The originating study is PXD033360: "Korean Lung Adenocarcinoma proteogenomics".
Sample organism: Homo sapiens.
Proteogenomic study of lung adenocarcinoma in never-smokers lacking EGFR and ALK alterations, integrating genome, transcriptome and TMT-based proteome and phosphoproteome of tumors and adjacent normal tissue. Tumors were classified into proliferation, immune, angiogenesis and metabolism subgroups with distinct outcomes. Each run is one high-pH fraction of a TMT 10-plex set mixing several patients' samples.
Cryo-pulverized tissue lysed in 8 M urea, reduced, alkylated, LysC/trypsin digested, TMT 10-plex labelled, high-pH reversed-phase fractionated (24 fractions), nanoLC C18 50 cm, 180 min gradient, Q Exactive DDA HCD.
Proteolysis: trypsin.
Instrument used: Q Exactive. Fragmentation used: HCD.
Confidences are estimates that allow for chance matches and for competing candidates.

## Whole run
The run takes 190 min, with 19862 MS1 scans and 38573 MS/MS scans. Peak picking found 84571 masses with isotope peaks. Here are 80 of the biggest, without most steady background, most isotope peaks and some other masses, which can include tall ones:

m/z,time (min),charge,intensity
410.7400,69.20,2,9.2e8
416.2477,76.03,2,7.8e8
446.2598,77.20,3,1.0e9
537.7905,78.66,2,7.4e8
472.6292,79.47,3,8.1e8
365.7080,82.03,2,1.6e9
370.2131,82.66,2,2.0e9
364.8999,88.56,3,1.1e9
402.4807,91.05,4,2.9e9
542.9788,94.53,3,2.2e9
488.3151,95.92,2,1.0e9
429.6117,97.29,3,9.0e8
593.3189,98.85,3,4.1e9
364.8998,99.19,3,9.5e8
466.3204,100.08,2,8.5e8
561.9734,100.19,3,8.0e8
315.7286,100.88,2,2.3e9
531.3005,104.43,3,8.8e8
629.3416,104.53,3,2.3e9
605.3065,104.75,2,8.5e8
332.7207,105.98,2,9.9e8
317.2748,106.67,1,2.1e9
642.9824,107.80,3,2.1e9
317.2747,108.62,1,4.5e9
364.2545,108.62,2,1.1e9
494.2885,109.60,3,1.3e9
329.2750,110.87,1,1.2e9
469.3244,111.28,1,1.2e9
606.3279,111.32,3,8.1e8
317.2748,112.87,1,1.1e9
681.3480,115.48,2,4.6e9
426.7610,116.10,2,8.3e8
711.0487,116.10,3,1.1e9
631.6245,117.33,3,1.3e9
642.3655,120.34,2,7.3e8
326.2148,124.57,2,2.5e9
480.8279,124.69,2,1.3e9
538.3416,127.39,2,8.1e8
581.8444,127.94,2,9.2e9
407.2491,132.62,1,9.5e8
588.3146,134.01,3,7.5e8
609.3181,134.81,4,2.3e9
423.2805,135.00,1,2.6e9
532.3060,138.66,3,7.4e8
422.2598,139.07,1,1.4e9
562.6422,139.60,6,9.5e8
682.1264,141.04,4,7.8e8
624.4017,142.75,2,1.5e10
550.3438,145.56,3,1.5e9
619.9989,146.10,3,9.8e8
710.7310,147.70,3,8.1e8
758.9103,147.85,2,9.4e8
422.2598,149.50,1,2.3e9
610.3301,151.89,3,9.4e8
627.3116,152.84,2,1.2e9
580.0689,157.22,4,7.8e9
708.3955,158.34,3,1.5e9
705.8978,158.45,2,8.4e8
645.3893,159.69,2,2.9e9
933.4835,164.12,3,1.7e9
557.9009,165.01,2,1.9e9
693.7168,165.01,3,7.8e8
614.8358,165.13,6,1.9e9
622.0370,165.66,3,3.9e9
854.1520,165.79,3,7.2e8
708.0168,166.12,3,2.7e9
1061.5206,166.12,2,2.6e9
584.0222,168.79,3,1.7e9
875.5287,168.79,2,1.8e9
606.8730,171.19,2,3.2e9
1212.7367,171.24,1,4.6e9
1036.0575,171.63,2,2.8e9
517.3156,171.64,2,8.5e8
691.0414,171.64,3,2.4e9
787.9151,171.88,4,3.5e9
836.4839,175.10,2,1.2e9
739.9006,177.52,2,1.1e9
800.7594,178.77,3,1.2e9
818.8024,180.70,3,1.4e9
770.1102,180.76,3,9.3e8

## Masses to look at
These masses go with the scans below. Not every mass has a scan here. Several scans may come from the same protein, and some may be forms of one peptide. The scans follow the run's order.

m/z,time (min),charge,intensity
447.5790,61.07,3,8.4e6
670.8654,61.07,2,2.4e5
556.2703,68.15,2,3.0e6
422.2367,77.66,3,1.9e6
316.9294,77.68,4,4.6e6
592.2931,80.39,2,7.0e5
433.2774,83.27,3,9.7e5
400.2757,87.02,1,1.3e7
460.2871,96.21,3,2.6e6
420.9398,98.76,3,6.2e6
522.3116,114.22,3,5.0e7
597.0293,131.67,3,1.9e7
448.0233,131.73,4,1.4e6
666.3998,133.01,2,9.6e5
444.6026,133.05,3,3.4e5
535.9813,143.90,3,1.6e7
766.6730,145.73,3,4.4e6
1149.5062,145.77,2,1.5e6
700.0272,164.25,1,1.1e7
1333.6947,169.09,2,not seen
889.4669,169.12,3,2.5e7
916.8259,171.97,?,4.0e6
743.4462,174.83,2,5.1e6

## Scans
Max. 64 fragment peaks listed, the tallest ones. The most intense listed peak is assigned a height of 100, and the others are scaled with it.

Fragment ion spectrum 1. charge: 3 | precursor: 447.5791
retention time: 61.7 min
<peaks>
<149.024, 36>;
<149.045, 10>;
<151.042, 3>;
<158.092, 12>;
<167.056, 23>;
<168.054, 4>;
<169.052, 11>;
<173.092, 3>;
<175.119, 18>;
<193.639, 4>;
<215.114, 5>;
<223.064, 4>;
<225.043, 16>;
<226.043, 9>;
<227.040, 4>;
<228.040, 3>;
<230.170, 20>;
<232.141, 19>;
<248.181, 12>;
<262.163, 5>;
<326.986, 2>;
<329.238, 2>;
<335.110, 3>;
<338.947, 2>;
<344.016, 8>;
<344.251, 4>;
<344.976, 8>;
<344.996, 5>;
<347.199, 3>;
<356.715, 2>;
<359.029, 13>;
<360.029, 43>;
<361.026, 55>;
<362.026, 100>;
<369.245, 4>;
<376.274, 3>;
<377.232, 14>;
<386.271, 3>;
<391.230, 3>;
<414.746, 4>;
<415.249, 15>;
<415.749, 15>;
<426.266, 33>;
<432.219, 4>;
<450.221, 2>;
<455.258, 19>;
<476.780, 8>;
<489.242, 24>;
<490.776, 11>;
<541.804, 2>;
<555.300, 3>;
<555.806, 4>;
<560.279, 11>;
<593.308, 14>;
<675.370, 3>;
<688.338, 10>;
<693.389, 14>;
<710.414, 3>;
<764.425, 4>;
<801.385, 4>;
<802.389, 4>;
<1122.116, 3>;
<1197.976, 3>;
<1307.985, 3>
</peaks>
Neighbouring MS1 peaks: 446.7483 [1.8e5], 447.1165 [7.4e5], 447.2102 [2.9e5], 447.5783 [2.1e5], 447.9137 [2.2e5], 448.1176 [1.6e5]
Sequence: [TMT6plex]-RGPP[Oxidation]GAAGAEGR
Reliability: 90%
Next best: none
Assigned peaks: y1-NH3 = 158.092; y1 = 175.119; b1^2 = 193.639; y2-NH3 = 215.114; cleaved tag = 230.170; y2 = 232.141; b3-NH3^2 = 262.163; b5-NH3^2 = 347.199; b1 = 386.271; b6^2 = 391.230; b2-NH3 = 426.266; y4 = 432.219; b8^2 = 455.258; y5 = 489.242; b9^2 = 490.776; b10^2 = 555.300; b10^2 isotope = 555.806; y6 = 560.279; y8 = 688.338; b5-NH3 = 693.389; b5 = 710.414; b6-NH3 = 764.425; y9 = 801.385

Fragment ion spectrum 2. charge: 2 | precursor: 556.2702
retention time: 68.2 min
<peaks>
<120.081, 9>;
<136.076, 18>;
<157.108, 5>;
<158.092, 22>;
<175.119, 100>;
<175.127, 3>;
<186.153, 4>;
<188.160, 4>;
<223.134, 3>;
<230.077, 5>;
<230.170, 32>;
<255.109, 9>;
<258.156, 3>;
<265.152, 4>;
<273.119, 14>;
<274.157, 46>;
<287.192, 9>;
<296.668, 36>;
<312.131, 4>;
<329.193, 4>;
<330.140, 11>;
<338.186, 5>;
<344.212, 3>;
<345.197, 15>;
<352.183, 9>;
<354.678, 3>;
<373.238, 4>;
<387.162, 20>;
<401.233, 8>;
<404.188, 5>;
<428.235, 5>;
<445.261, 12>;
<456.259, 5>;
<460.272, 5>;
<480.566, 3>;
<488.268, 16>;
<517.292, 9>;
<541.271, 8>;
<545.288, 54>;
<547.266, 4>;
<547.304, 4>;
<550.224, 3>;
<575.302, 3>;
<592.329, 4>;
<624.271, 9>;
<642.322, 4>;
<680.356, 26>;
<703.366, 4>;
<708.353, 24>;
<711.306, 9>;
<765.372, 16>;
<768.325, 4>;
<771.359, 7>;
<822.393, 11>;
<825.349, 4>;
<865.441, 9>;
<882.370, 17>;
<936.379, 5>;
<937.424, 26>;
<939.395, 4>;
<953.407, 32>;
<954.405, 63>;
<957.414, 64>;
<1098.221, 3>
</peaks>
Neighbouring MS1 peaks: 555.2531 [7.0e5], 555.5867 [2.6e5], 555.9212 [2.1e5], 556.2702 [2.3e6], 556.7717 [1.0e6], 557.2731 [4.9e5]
Sequence: [TMT6plex]-GGGSGYGGDR
Reliability: 99%
Next best: none
Assigned peaks: imm. Y = 136.076; y1-H2O = 157.108; y1-NH3 = 158.092; y1 = 175.119; int(GGD) = 230.077; cleaved tag = 230.170; y2-NH3 = 273.119; b1 = 287.192; y3-NH3 = 330.140; b2 = 344.212; a3 = 373.238; y4-NH3 = 387.162; b3 = 401.233; y4 = 404.188; a4 = 460.272; b4 = 488.268; a5 = 517.292; b5 = 545.288; p-H2O^2 = 547.266; y5-NH3 = 550.224; y6 = 624.271; a6 = 680.356; b6 = 708.353; y7 = 711.306; b7 = 765.372; y8 = 768.325; b8 = 822.393; y9 = 825.349; b9 = 937.424

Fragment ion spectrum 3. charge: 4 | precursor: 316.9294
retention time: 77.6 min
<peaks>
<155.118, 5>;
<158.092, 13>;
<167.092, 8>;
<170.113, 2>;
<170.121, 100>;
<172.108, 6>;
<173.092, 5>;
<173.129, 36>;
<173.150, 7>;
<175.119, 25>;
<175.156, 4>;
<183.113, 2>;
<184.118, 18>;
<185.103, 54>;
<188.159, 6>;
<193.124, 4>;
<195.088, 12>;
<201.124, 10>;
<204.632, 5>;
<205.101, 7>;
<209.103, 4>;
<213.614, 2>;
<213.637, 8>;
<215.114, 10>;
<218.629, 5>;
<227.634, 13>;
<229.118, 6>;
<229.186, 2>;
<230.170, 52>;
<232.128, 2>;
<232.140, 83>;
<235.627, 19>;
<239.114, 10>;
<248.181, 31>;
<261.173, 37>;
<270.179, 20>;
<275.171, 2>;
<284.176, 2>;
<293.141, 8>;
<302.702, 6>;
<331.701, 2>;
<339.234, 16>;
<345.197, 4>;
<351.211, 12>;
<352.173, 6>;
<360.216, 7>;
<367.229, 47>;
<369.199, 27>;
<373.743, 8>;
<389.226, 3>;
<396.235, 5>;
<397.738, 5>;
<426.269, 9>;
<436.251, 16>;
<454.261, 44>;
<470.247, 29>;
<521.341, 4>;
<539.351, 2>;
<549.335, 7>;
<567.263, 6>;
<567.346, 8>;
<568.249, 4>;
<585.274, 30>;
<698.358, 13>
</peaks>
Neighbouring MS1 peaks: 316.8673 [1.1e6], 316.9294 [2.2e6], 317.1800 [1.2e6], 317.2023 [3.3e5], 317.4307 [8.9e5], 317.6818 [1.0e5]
Sequence: [TMT6plex]-HSILDTHGR
Reliability: 99%
Next best: none
Assigned peaks: y1-NH3 = 158.092; int(HG-CO) = 167.092; int(SI-CO) = 173.129; y1 = 175.119; int(SI-H2O) = 183.113; b1^2 = 184.118; y3^2 = 185.103; int(HG) = 195.088; int(SI) = 201.124; y2-NH3 = 215.114; b2-H2O^2 = 218.629; b2^2 = 227.634; int(LD) = 229.118; cleaved tag = 230.170; y2 = 232.140; y4^2 = 235.627; int(TH) = 239.114; b3-H2O^2 = 275.171; b3^2 = 284.176; y5^2 = 293.141; a1 = 339.234; y3-NH3 = 352.173; b1 = 367.229; y3 = 369.199; b5-H2O^2 = 389.226; a2 = 426.269; b2-H2O = 436.251; b2 = 454.261; y4 = 470.247; a3 = 539.351; b3-H2O = 549.335; y5-H2O = 567.263; b3 = 567.346; y5-NH3 = 568.249; y5 = 585.274; y6 = 698.358

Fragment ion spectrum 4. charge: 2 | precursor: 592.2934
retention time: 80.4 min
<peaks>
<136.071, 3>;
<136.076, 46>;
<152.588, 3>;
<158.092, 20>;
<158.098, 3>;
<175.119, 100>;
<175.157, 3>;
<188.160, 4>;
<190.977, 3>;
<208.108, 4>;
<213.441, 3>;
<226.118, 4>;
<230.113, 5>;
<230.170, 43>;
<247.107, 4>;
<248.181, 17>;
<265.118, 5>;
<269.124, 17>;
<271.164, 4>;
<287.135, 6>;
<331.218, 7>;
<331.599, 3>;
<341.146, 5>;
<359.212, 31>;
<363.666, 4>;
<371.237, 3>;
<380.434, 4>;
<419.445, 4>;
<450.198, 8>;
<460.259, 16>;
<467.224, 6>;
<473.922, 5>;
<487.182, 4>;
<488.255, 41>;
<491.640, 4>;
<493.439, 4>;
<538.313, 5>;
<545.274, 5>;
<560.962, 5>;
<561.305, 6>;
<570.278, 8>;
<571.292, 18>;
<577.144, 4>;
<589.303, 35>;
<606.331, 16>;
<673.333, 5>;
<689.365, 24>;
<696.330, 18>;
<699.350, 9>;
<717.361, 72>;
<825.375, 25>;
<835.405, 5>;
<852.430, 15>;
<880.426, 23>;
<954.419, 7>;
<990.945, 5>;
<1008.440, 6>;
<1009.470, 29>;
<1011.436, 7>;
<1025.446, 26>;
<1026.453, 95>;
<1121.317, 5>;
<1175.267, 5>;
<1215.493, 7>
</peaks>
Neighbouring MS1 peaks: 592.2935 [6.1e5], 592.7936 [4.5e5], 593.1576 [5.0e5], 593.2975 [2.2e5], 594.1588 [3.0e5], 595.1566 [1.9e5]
Sequence: [TMT6plex]-EETQYER
Reliability: 99%
Next best: none
Assigned peaks: imm. Y = 136.076; y1-NH3 = 158.092; y1 = 175.119; int(TQ) = 230.113; cleaved tag = 230.170; y2-NH3 = 287.135; a1 = 331.218; b1 = 359.212; y3-NH3 = 450.198; a2 = 460.259; y3 = 467.224; b2 = 488.255; a3 = 561.305; b3-H2O = 571.292; b3 = 589.303; a4 = 689.365; y5 = 696.330; b4-H2O = 699.350; b4 = 717.361; y6 = 825.375; a5 = 852.430; b5 = 880.426; b6 = 1009.470

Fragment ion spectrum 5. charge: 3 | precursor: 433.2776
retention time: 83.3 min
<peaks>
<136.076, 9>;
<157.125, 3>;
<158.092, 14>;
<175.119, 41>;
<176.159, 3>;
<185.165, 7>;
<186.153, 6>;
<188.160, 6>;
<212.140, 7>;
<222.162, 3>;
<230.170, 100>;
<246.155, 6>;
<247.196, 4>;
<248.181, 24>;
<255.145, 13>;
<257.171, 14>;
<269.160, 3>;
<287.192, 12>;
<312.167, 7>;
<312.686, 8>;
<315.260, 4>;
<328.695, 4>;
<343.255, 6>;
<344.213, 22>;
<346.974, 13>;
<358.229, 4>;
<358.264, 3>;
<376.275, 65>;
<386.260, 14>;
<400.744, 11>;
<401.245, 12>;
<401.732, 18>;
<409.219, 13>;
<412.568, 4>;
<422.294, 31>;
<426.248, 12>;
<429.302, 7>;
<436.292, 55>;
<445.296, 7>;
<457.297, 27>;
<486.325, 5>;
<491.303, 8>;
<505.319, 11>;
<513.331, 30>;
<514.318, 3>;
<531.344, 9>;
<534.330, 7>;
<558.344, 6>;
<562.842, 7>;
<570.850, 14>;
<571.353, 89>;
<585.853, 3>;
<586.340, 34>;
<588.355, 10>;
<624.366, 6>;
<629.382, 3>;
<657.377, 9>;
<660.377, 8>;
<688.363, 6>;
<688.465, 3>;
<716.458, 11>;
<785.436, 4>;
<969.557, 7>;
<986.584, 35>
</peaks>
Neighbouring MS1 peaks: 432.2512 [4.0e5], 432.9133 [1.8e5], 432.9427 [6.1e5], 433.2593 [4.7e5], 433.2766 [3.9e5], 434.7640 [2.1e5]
Sequence: [TMT6plex]-GVAGK[TMT6plex]PGPR via the M+1 peak
Reliability: 99%
Next best: none
Assigned peaks: y1-NH3 = 158.092; y1 = 175.119; cleaved tag = 230.170; y2-NH3 = 255.145; b1 = 287.192; y3-NH3 = 312.167; a2 = 358.264; b2 = 386.260; y4-NH3 = 409.219; y4 = 426.248; a3 = 429.302; b5^2 = 436.292; b3 = 457.297; a4 = 486.325; b7^2 = 513.331; b4 = 514.318

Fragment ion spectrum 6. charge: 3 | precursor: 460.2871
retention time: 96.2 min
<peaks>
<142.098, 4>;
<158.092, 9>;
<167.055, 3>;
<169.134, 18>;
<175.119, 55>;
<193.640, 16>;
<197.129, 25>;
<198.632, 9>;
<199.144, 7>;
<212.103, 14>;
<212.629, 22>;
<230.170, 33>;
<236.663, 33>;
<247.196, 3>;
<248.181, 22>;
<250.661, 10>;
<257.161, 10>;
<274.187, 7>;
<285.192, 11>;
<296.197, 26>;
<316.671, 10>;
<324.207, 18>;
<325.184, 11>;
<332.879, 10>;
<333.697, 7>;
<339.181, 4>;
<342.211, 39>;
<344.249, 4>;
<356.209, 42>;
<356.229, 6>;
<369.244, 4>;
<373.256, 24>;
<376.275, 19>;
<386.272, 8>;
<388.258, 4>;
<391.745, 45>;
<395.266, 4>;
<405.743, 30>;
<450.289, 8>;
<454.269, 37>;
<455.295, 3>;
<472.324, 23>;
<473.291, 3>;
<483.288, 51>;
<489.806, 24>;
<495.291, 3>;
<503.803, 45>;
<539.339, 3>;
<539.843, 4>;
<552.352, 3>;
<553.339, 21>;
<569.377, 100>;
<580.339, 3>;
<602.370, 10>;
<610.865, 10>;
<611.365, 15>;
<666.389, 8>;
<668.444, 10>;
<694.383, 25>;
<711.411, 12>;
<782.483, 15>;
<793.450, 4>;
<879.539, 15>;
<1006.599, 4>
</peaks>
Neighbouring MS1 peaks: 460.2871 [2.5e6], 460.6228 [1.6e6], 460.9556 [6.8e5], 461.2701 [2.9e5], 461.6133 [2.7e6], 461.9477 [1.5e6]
Sequence: [TMT6plex]-RNPNVPVVVR
Reliability: 99%
Next best: none
Assigned peaks: y1-NH3 = 158.092; int(VP-CO) = 169.134; y1 = 175.119; b1^2 = 193.640; int(VP) = 197.129; int(VV) = 199.144; int(NP) = 212.103; cleaved tag = 230.170; y4^2 = 236.663; b2^2 = 250.661; y2-NH3 = 257.161; y2 = 274.187; y5^2 = 285.192; int(VPV) = 296.197; b4^2 = 356.209; y3-NH3 = 356.229; y3 = 373.256; b1 = 386.272; y7^2 = 391.745; int(VPVV) = 395.266; b5^2 = 405.743; b6^2 = 454.269; y4-NH3 = 455.295; y4 = 472.324; b2-NH3 = 483.288; b7-NH3^2 = 495.291; b7^2 = 503.803; y5-NH3 = 552.352; b8^2 = 553.339; y5 = 569.377; b3-NH3 = 580.339; y6 = 668.444; b4-NH3 = 694.383; b4 = 711.411; y7 = 782.483; b5-NH3 = 793.450; y8 = 879.539; b7 = 1006.599

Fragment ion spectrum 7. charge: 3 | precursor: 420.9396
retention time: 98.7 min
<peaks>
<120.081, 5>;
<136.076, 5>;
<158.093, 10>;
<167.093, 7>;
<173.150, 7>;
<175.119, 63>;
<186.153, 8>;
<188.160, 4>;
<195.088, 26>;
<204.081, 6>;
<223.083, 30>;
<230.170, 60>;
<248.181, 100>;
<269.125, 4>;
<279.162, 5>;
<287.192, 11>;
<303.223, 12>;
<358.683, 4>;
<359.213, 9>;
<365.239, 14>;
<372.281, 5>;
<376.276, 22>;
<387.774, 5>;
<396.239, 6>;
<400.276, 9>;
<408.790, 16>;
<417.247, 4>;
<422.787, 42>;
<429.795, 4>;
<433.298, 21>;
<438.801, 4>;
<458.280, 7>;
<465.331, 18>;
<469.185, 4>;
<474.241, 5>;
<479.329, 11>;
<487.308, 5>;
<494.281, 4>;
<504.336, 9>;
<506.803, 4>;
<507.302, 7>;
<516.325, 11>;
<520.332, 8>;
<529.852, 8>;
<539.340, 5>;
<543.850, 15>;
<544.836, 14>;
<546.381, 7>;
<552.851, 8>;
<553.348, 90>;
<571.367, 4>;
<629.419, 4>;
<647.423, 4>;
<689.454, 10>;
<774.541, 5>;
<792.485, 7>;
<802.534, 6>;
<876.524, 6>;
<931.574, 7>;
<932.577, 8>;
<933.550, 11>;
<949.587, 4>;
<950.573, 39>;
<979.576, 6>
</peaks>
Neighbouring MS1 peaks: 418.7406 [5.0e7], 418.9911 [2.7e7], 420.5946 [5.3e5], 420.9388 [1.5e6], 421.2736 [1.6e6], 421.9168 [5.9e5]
Sequence: [TMT6plex]-GLSK[TMT6plex]IER
Reliability: 95%
Next best: none
Assigned peaks: y1-NH3 = 158.093; y1 = 175.119; cleaved tag = 230.170; b1 = 287.192; a2 = 372.281; b2 = 400.276; y3 = 417.247; b4^2 = 422.787; b5^2 = 479.329; b3 = 487.308; b6^2 = 543.850

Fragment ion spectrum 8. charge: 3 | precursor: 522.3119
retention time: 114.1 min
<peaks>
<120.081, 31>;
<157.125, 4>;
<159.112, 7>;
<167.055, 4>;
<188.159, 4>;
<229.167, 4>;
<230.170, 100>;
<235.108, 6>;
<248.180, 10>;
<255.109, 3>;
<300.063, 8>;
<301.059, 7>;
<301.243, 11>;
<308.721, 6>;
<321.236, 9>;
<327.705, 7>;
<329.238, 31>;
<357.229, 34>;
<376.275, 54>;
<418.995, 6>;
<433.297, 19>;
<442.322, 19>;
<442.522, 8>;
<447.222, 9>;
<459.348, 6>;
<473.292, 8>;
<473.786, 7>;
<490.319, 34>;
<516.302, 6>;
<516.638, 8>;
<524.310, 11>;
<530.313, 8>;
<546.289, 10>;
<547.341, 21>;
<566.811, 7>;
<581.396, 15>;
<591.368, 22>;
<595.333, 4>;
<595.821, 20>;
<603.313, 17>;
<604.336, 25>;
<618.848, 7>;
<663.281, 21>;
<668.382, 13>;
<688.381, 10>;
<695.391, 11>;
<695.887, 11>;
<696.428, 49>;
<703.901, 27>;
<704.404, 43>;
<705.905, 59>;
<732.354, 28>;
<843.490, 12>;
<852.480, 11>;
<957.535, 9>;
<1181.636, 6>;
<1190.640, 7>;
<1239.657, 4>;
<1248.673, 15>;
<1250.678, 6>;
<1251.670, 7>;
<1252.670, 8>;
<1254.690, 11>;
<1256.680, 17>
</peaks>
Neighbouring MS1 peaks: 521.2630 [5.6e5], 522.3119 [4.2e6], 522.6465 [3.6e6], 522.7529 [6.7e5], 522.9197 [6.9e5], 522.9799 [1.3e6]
Sequence: [TMT6plex]-VIRDFNTNK[TMT6plex]
Reliability: 99%
Next best: none
Assigned peaks: imm. F = 120.081; cleaved tag = 230.170; a1 = 301.243; b1 = 329.238; b4^2 = 357.229; y1 = 376.275; b2 = 442.322; y2-NH3 = 473.292; y2 = 490.319; p-NH3^3 = 516.638; b3-NH3 = 581.396; y3 = 591.368; b8^2 = 595.333; y8^2 = 618.848; y4-NH3 = 688.381; b4-NH3 = 696.428; b5-NH3 = 843.490; y5 = 852.480; b6-NH3 = 957.535
Further peaks fit a co-eluting peptide: [TMT6plex]-GC[Carbamidomethyl]VGEVSVNGK[TMT6plex], 3+, precursor 521.96. Ions: y2 = 433.297; b2 = 447.222; b3 = 546.289; y3 = 547.341; b4 = 603.313; b5 = 732.354

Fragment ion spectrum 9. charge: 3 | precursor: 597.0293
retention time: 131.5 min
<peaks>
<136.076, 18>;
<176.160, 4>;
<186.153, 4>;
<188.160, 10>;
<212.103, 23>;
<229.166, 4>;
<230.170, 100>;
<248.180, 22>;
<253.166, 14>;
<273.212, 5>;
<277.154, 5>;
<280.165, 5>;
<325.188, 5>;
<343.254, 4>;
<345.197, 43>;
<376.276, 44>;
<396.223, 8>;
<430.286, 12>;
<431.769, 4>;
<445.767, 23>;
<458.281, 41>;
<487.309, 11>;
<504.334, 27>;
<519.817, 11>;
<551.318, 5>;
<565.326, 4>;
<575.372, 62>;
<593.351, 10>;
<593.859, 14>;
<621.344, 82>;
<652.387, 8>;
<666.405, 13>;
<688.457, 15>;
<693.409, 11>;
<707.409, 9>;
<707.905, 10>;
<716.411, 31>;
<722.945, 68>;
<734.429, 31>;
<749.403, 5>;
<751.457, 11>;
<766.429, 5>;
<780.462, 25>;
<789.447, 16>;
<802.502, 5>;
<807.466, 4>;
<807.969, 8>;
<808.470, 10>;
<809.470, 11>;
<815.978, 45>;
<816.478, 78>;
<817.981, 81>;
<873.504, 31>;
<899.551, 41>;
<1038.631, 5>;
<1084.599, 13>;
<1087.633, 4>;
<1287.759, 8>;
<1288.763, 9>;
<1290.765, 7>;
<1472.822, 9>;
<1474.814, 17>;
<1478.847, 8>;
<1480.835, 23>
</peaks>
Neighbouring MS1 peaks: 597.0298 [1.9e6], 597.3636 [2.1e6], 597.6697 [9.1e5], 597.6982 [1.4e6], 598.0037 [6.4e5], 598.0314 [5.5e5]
Sequence: [TMT6plex]-DLYIRPNIAQK[TMT6plex]
Reliability: 99%
Next best: none
Assigned peaks: imm. Y = 136.076; int(PN) = 212.103; cleaved tag = 230.170; int(LY) = 277.154; int(PNI) = 325.188; b1 = 345.197; y1 = 376.276; int(PNIA) = 396.223; a2 = 430.286; b5^2 = 445.767; b2 = 458.281; y2-NH3 = 487.309; y2 = 504.334; y7-NH3^2 = 519.817; b7^2 = 551.318; y3 = 575.372; a3 = 593.351; b3 = 621.344; y9^2 = 666.405; y4 = 688.457; b10^2 = 707.409; b10^2 isotope = 707.905; b4-H2O = 716.411; y10^2 = 722.945; b4 = 734.429; y5 = 802.502; b5-NH3 = 873.504; y6 = 899.551; y7-NH3 = 1038.631; b7-NH3 = 1084.599

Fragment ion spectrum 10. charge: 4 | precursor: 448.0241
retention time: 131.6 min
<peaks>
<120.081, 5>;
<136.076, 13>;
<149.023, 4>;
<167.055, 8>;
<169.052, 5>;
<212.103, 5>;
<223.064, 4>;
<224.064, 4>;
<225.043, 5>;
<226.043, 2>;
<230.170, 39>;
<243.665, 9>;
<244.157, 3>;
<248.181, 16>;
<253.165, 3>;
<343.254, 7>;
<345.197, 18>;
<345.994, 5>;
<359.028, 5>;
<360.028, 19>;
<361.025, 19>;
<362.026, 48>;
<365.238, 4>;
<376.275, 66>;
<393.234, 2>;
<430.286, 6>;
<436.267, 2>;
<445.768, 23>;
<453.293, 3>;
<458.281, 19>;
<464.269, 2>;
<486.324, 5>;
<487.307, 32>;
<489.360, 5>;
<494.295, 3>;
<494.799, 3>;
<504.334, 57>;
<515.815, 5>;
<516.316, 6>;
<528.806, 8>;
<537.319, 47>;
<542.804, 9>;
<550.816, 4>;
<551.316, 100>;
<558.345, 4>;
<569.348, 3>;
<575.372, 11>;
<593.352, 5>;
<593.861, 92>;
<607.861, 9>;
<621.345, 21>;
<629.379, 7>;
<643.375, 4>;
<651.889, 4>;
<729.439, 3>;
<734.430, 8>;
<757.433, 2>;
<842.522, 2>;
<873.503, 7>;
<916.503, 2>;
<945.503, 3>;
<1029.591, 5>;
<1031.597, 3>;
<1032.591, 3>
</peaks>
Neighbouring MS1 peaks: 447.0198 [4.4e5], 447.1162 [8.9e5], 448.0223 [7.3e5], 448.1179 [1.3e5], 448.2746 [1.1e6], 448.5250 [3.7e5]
Same neutral mass as scan 9, at another charge and at about the same time. The peaks in common include scan 9's b2, b3, b4, b5^2, b7^2, y1, y2 and y3.
Sequence: [TMT6plex]-DLYIRPNIAQK[TMT6plex]
Reliability: 99%
Next best: none
Assigned peaks: imm. Y = 136.076; int(PN) = 212.103; cleaved tag = 230.170; y2-NH3^2 = 244.157; b1 = 345.197; y1 = 376.275; a2 = 430.286; b5^2 = 445.768; b2 = 458.281; y2-H2O = 486.324; y2-NH3 = 487.307; b6^2 = 494.295; b6^2 isotope = 494.799; y2 = 504.334; b7-NH3^2 = 542.804; b7^2 = 551.316; y3-NH3 = 558.345; y3 = 575.372; a3 = 593.352; b8^2 = 607.861; b3 = 621.345; b9^2 = 643.375; b4 = 734.430; b5-NH3 = 873.503

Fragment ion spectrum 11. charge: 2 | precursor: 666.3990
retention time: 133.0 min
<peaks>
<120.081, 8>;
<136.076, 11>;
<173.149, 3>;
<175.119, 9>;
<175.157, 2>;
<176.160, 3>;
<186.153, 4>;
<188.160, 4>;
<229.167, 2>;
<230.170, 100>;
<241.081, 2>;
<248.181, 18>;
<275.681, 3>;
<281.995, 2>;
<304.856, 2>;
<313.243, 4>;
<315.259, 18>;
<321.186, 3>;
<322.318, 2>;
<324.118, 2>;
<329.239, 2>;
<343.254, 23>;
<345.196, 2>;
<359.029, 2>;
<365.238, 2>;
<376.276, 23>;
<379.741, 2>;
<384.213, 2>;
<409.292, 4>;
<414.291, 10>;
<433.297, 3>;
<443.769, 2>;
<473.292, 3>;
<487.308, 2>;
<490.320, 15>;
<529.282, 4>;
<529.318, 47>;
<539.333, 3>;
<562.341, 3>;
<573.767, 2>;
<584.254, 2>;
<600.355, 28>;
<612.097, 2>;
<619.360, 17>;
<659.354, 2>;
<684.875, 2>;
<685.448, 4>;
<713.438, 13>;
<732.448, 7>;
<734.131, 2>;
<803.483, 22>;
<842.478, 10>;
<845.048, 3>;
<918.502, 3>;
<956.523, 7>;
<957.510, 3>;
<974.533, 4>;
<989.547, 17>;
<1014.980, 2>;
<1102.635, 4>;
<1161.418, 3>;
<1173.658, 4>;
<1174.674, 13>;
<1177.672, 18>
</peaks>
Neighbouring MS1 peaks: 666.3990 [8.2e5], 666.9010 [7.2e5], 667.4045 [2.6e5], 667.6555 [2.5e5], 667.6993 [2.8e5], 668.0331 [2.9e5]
Sequence: [TMT6plex]-IADAIENK[TMT6plex]
Reliability: 99%
Next best: none
Assigned peaks: cleaved tag = 230.170; a1 = 315.259; b1 = 343.254; y1 = 376.276; b2 = 414.291; y2-NH3 = 473.292; y2 = 490.320; b3 = 529.318; b4 = 600.355; y3 = 619.360; a5 = 685.448; b5 = 713.438; y4 = 732.448; y5 = 803.483; b6 = 842.478; y6 = 918.502; b7 = 956.523; y7 = 989.547

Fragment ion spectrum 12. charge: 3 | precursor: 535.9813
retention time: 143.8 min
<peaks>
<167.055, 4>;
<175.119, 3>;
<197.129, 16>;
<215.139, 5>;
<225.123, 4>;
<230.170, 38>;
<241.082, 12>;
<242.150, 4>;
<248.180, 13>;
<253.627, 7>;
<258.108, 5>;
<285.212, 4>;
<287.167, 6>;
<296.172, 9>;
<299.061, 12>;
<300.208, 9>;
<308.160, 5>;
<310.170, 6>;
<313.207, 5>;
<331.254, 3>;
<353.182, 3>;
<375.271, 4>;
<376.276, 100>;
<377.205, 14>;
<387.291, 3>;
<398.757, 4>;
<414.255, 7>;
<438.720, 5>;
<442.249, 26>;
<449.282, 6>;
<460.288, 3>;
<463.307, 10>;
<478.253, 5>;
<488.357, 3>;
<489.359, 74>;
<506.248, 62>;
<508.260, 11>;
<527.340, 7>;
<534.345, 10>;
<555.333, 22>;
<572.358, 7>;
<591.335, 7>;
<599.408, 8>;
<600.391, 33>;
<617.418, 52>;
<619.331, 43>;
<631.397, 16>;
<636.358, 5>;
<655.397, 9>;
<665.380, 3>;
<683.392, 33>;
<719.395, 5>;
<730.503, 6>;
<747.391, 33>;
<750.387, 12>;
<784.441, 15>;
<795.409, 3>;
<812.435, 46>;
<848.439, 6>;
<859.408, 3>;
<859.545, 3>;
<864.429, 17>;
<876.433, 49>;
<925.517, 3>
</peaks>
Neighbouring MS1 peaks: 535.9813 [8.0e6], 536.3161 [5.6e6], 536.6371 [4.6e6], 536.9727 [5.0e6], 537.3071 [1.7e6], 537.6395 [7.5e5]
Sequence: [TMT6plex]-M[Oxidation]ELQEIQLK[TMT6plex]
Reliability: 60%
Next best: [TMT6plex]-M[Oxidation]EIQEIQLK[TMT6plex] (prob. 40%)
These differ only by I and L, which have the same mass.
Assigned peaks under the best match: cleaved tag = 230.170; int(LQ) = 242.150; int(QE) = 258.108; y1 = 376.276; b1 = 377.205; b2-CH4SO = 442.249; a2 = 478.253; y2 = 489.359; b2 = 506.248; b3-CH4SO = 555.333; a3 = 591.335; y3-H2O = 599.408; y3-NH3 = 600.391; y3 = 617.418; b3 = 619.331; b4-CH4SO = 683.392; a4 = 719.395; y4 = 730.503; b4 = 747.391; b5-CH4SO = 812.435; a5 = 848.439; b5-NH3 = 859.408; y5 = 859.545; b5 = 876.433; b6-CH4SO = 925.517

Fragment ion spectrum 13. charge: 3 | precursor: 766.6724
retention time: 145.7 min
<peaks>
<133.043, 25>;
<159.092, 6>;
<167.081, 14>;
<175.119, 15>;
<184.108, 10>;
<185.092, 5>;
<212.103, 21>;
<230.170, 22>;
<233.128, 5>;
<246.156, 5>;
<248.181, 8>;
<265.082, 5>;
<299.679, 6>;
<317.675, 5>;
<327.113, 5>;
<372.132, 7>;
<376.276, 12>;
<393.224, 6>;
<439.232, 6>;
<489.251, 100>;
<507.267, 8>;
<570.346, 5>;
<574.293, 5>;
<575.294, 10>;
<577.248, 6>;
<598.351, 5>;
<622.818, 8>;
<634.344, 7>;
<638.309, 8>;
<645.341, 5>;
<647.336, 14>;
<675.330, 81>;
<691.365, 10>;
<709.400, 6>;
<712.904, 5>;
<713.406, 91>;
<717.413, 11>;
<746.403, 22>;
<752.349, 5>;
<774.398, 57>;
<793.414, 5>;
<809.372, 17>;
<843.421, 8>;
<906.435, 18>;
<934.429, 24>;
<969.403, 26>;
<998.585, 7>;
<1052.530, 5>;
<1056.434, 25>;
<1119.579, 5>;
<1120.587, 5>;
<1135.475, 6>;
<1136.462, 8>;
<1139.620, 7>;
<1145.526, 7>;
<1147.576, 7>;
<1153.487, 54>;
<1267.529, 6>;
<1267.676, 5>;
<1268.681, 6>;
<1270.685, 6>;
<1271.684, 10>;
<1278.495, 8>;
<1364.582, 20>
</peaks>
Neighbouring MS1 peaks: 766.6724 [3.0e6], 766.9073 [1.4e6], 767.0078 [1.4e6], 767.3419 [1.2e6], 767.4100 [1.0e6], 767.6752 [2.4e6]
Sequence: [TMT6plex]-SGDWVC[Carbamidomethyl]PNPSC[Carbamidomethyl]GNMNFAR
Reliability: 99%
Next best: none
Assigned peaks: imm. C(cam) = 133.043; imm. W = 159.092; int(PS-H2O) = 167.081; y1 = 175.119; int(PN-CO) = 184.108; int(PS) = 185.092; int(PN) = 212.103; cleaved tag = 230.170; y2 = 246.156; int(C[Carbamidomethyl]PN) = 372.132; y3 = 393.224; b3 = 489.251; y4 = 507.267; y10^2 = 577.248; y5 = 638.309; a4 = 647.336; b4 = 675.330; a5 = 746.403; y6 = 752.349; b5 = 774.398; y7 = 809.372; a6 = 906.435; b6 = 934.429; y8 = 969.403; y9 = 1056.434; y10-H2O = 1135.475; y10-NH3 = 1136.462; b8 = 1145.526; y10 = 1153.487; y11 = 1267.529; y12 = 1364.582

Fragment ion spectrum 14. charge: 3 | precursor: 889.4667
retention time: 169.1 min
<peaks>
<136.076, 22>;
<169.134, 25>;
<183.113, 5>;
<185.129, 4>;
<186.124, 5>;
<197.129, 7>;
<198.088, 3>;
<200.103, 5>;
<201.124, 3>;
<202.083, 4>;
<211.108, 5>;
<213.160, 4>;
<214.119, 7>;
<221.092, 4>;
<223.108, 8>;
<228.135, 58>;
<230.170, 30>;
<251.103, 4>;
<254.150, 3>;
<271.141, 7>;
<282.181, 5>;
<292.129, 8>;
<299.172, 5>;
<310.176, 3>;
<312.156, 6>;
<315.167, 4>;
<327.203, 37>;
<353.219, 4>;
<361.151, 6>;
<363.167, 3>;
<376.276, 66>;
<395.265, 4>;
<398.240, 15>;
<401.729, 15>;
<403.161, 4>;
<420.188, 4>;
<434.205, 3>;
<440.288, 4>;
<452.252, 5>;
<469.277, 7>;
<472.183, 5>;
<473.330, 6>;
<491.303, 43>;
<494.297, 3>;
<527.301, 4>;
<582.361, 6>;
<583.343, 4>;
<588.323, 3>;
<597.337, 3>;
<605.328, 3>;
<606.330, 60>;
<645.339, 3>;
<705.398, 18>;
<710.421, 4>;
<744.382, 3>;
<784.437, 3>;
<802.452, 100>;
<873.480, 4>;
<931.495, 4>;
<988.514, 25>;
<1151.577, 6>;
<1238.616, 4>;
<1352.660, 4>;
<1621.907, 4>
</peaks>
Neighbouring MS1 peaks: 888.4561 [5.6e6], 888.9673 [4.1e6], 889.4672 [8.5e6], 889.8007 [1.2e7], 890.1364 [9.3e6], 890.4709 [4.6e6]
Sequence: INVLAAQYQSLLNSYGEPVDDK[TMT6plex]
Reliability: 99%
Next best: none
Assigned peaks: imm. Y = 136.076; int(PV-CO) = 169.134; int(SL-H2O) = 183.113; int(LA) = 185.129; int(NV-CO) = 186.124; int(PV) = 197.129; int(AQ) = 200.103; int(SL) = 201.124; int(NS) = 202.083; b2-NH3 = 211.108; int(VL) = 213.160; int(NV) = 214.119; int(YG) = 221.092; int(SY-CO) = 223.108; b2 = 228.135; cleaved tag = 230.170; int(SY) = 251.103; int(AAQ) = 271.141; int(QY) = 292.129; b3-NH3 = 310.176; int(PVD) = 312.156; int(LNS) = 315.167; b3 = 327.203; int(AQY) = 363.167; y1 = 376.276; int(NVLA) = 398.240; y5^2 = 401.729; int(QYQ) = 420.188; int(AAQY) = 434.205; b4 = 440.288; y2 = 491.303; b5-NH3 = 494.297; b6 = 582.361; y3-H2O = 588.323; y3 = 606.330; y4 = 705.398; b7 = 710.421; y5-H2O = 784.437; y5 = 802.452; b8 = 873.480; y6 = 931.495; y7 = 988.514; y8 = 1151.577; y9 = 1238.616; y10 = 1352.660

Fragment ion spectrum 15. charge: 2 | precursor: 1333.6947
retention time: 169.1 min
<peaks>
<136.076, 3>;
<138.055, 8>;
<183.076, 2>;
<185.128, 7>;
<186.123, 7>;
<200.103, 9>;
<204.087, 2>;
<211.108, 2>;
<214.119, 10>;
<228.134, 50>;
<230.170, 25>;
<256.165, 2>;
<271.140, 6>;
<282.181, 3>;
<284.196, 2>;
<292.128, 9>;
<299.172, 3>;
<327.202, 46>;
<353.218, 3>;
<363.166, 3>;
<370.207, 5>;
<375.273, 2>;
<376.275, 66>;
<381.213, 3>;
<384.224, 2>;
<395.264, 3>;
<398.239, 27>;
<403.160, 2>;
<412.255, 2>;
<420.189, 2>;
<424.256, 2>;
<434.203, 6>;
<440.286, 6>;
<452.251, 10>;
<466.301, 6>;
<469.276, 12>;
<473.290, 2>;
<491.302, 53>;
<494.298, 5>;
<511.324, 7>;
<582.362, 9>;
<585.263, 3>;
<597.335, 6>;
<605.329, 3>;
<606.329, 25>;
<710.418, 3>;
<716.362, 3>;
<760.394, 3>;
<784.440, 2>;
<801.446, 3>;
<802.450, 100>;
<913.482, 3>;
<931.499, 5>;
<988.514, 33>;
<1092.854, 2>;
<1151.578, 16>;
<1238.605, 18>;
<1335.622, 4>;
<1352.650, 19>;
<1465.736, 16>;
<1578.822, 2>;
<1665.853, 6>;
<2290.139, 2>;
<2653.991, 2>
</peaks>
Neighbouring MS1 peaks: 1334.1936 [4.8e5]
The same neutral mass as scan 14, at another charge and at about the same time. Recurring here: that scan's y2, y3, y5, y6, y7, y8, y9 and y10.
Sequence: INVLAAQYQSLLNSYGEPVDDK[TMT6plex]
Reliability: 99%
Next best: none
Assigned peaks: imm. Y = 136.076; int(LA) = 185.128; int(NV-CO) = 186.123; int(AQ) = 200.103; b2-NH3 = 211.108; int(NV) = 214.119; b2 = 228.134; cleaved tag = 230.170; int(LAA) = 256.165; int(AAQ) = 271.140; int(VLA) = 284.196; int(QY) = 292.128; b3 = 327.202; int(AQY) = 363.166; y1 = 376.275; int(LAAQ) = 384.224; int(NVLA) = 398.239; int(QYQ) = 420.189; int(AAQY) = 434.203; b4 = 440.286; y2-H2O = 473.290; y2 = 491.302; b5-NH3 = 494.298; b5 = 511.324; b6 = 582.362; y3 = 606.329; b7 = 710.418; y5-H2O = 784.440; y5 = 802.450; y6-H2O = 913.482; y6 = 931.499; y7 = 988.514; y8 = 1151.578; y9 = 1238.605; y10-NH3 = 1335.622; y10 = 1352.650; y11 = 1465.736; y12 = 1578.822; y13 = 1665.853

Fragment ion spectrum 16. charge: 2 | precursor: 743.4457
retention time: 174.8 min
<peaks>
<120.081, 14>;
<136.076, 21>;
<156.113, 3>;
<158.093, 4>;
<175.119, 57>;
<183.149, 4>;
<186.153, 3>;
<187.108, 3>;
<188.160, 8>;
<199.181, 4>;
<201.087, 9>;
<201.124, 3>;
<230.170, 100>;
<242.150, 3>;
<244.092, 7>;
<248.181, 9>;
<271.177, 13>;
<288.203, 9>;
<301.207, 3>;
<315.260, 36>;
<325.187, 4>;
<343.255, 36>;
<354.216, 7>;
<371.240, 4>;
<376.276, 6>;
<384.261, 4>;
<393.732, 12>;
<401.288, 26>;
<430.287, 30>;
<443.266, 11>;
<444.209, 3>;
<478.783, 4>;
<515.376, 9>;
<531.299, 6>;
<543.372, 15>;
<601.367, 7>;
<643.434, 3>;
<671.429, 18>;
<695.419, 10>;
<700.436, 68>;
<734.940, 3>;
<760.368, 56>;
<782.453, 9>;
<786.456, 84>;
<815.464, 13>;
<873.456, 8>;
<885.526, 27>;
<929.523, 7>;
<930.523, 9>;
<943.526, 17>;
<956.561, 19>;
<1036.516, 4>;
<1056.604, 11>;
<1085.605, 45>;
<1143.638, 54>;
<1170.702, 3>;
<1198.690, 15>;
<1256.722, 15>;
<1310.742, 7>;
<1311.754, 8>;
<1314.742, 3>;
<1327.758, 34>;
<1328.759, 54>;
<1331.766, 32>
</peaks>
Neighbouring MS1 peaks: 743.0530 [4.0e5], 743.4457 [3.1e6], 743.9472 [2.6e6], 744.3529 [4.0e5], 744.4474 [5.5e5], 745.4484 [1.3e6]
Sequence: [TMT6plex]-LSLQDVAELIR
Reliability: 99%
Next best: none
Assigned peaks: y1-NH3 = 158.093; y1 = 175.119; int(AE) = 201.087; int(SL) = 201.124; cleaved tag = 230.170; int(LQ) = 242.150; int(QD) = 244.092; y2-NH3 = 271.177; y2 = 288.203; a1 = 315.260; b1 = 343.255; y3-NH3 = 384.261; y3 = 401.288; b2 = 430.287; int(SLQD) = 444.209; a3 = 515.376; b3 = 543.372; y5 = 601.367; a4 = 643.434; b4 = 671.429; y6 = 700.436; p-NH3^2 = 734.940; b5 = 786.456; y7 = 815.464; b6 = 885.526; y8 = 943.526; b7 = 956.561; y9 = 1056.604; b8 = 1085.605; y10 = 1143.638; a9 = 1170.702; b9 = 1198.690
Further peaks fit a co-eluting peptide: [TMT6plex]-ATENDIYNFFSPLNPVR, 3+, precursor 742.72. Ions: y3 = 371.240; b3 = 531.299; y6 = 695.419; b5 = 760.368; y7 = 782.453; b6 = 873.456; y8 = 929.523; b7 = 1036.516

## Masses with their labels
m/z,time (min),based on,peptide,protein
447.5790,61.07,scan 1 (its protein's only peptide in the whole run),[TMT6plex]-RGPP[Oxidation]GAAGAEGR,COL11A1 (rests on one peptide)
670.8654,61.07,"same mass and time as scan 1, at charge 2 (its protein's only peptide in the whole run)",[TMT6plex]-RGPP[Oxidation]GAAGAEGR,COL11A1 (rests on one peptide)
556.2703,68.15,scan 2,[TMT6plex]-GGGSGYGGDR,TAF15
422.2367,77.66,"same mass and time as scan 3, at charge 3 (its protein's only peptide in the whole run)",[TMT6plex]-HSILDTHGR,ARPIN (or a close relative) (rests on one peptide)
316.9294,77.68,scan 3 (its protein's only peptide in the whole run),[TMT6plex]-HSILDTHGR,ARPIN (or a close relative) (rests on one peptide)
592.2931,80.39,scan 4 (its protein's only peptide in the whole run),[TMT6plex]-EETQYER,MBOAT2 (rests on one peptide)
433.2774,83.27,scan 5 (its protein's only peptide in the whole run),[TMT6plex]-GVAGK[TMT6plex]PGPR via the M+1 peak,COL11A1 (rests on one peptide)
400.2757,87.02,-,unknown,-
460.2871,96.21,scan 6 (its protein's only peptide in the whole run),[TMT6plex]-RNPNVPVVVR,PLEKHA7 (rests on one peptide)
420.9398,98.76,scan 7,[TMT6plex]-GLSK[TMT6plex]IER,ATP2A2
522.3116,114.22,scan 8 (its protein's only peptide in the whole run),[TMT6plex]-VIRDFNTNK[TMT6plex],ELAVL4 (or a close relative) (rests on one peptide)
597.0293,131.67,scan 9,[TMT6plex]-DLYIRPNIAQK[TMT6plex],SUPT16H
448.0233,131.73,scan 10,[TMT6plex]-DLYIRPNIAQK[TMT6plex],SUPT16H
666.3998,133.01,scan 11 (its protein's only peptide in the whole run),[TMT6plex]-IADAIENK[TMT6plex],GNL3L (rests on one peptide)
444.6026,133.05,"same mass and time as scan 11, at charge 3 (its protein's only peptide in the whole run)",[TMT6plex]-IADAIENK[TMT6plex],GNL3L (rests on one peptide)
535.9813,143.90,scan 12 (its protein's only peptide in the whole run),[TMT6plex]-M[Oxidation]ELQEIQLK[TMT6plex] (I or L uncertain),TPM1 (or a close relative) (rests on one peptide)
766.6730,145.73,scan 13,[TMT6plex]-SGDWVC[Carbamidomethyl]PNPSC[Carbamidomethyl]GNMNFAR,TAF15
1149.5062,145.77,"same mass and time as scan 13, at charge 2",[TMT6plex]-SGDWVC[Carbamidomethyl]PNPSC[Carbamidomethyl]GNMNFAR,TAF15
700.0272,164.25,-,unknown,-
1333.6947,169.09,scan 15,INVLAAQYQSLLNSYGEPVDDK[TMT6plex],DNM1L
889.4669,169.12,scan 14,INVLAAQYQSLLNSYGEPVDDK[TMT6plex],DNM1L
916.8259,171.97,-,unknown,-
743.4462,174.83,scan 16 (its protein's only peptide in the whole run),[TMT6plex]-LSLQDVAELIR,SIRT3 (rests on one peptide)

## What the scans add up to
- Scans 1 and 5: 2 peptides of Collagen alpha-1(XI) chain (COL11A1, P12107). These scans cover residues 871-879 and 1362-1373 of its 1806 residues.
- Scans 2 and 13: 2 peptides of TATA-binding protein-associated factor 2N (TAF15, Q92804). These scans cover residues 355-372 and 536-545 of its 592 residues.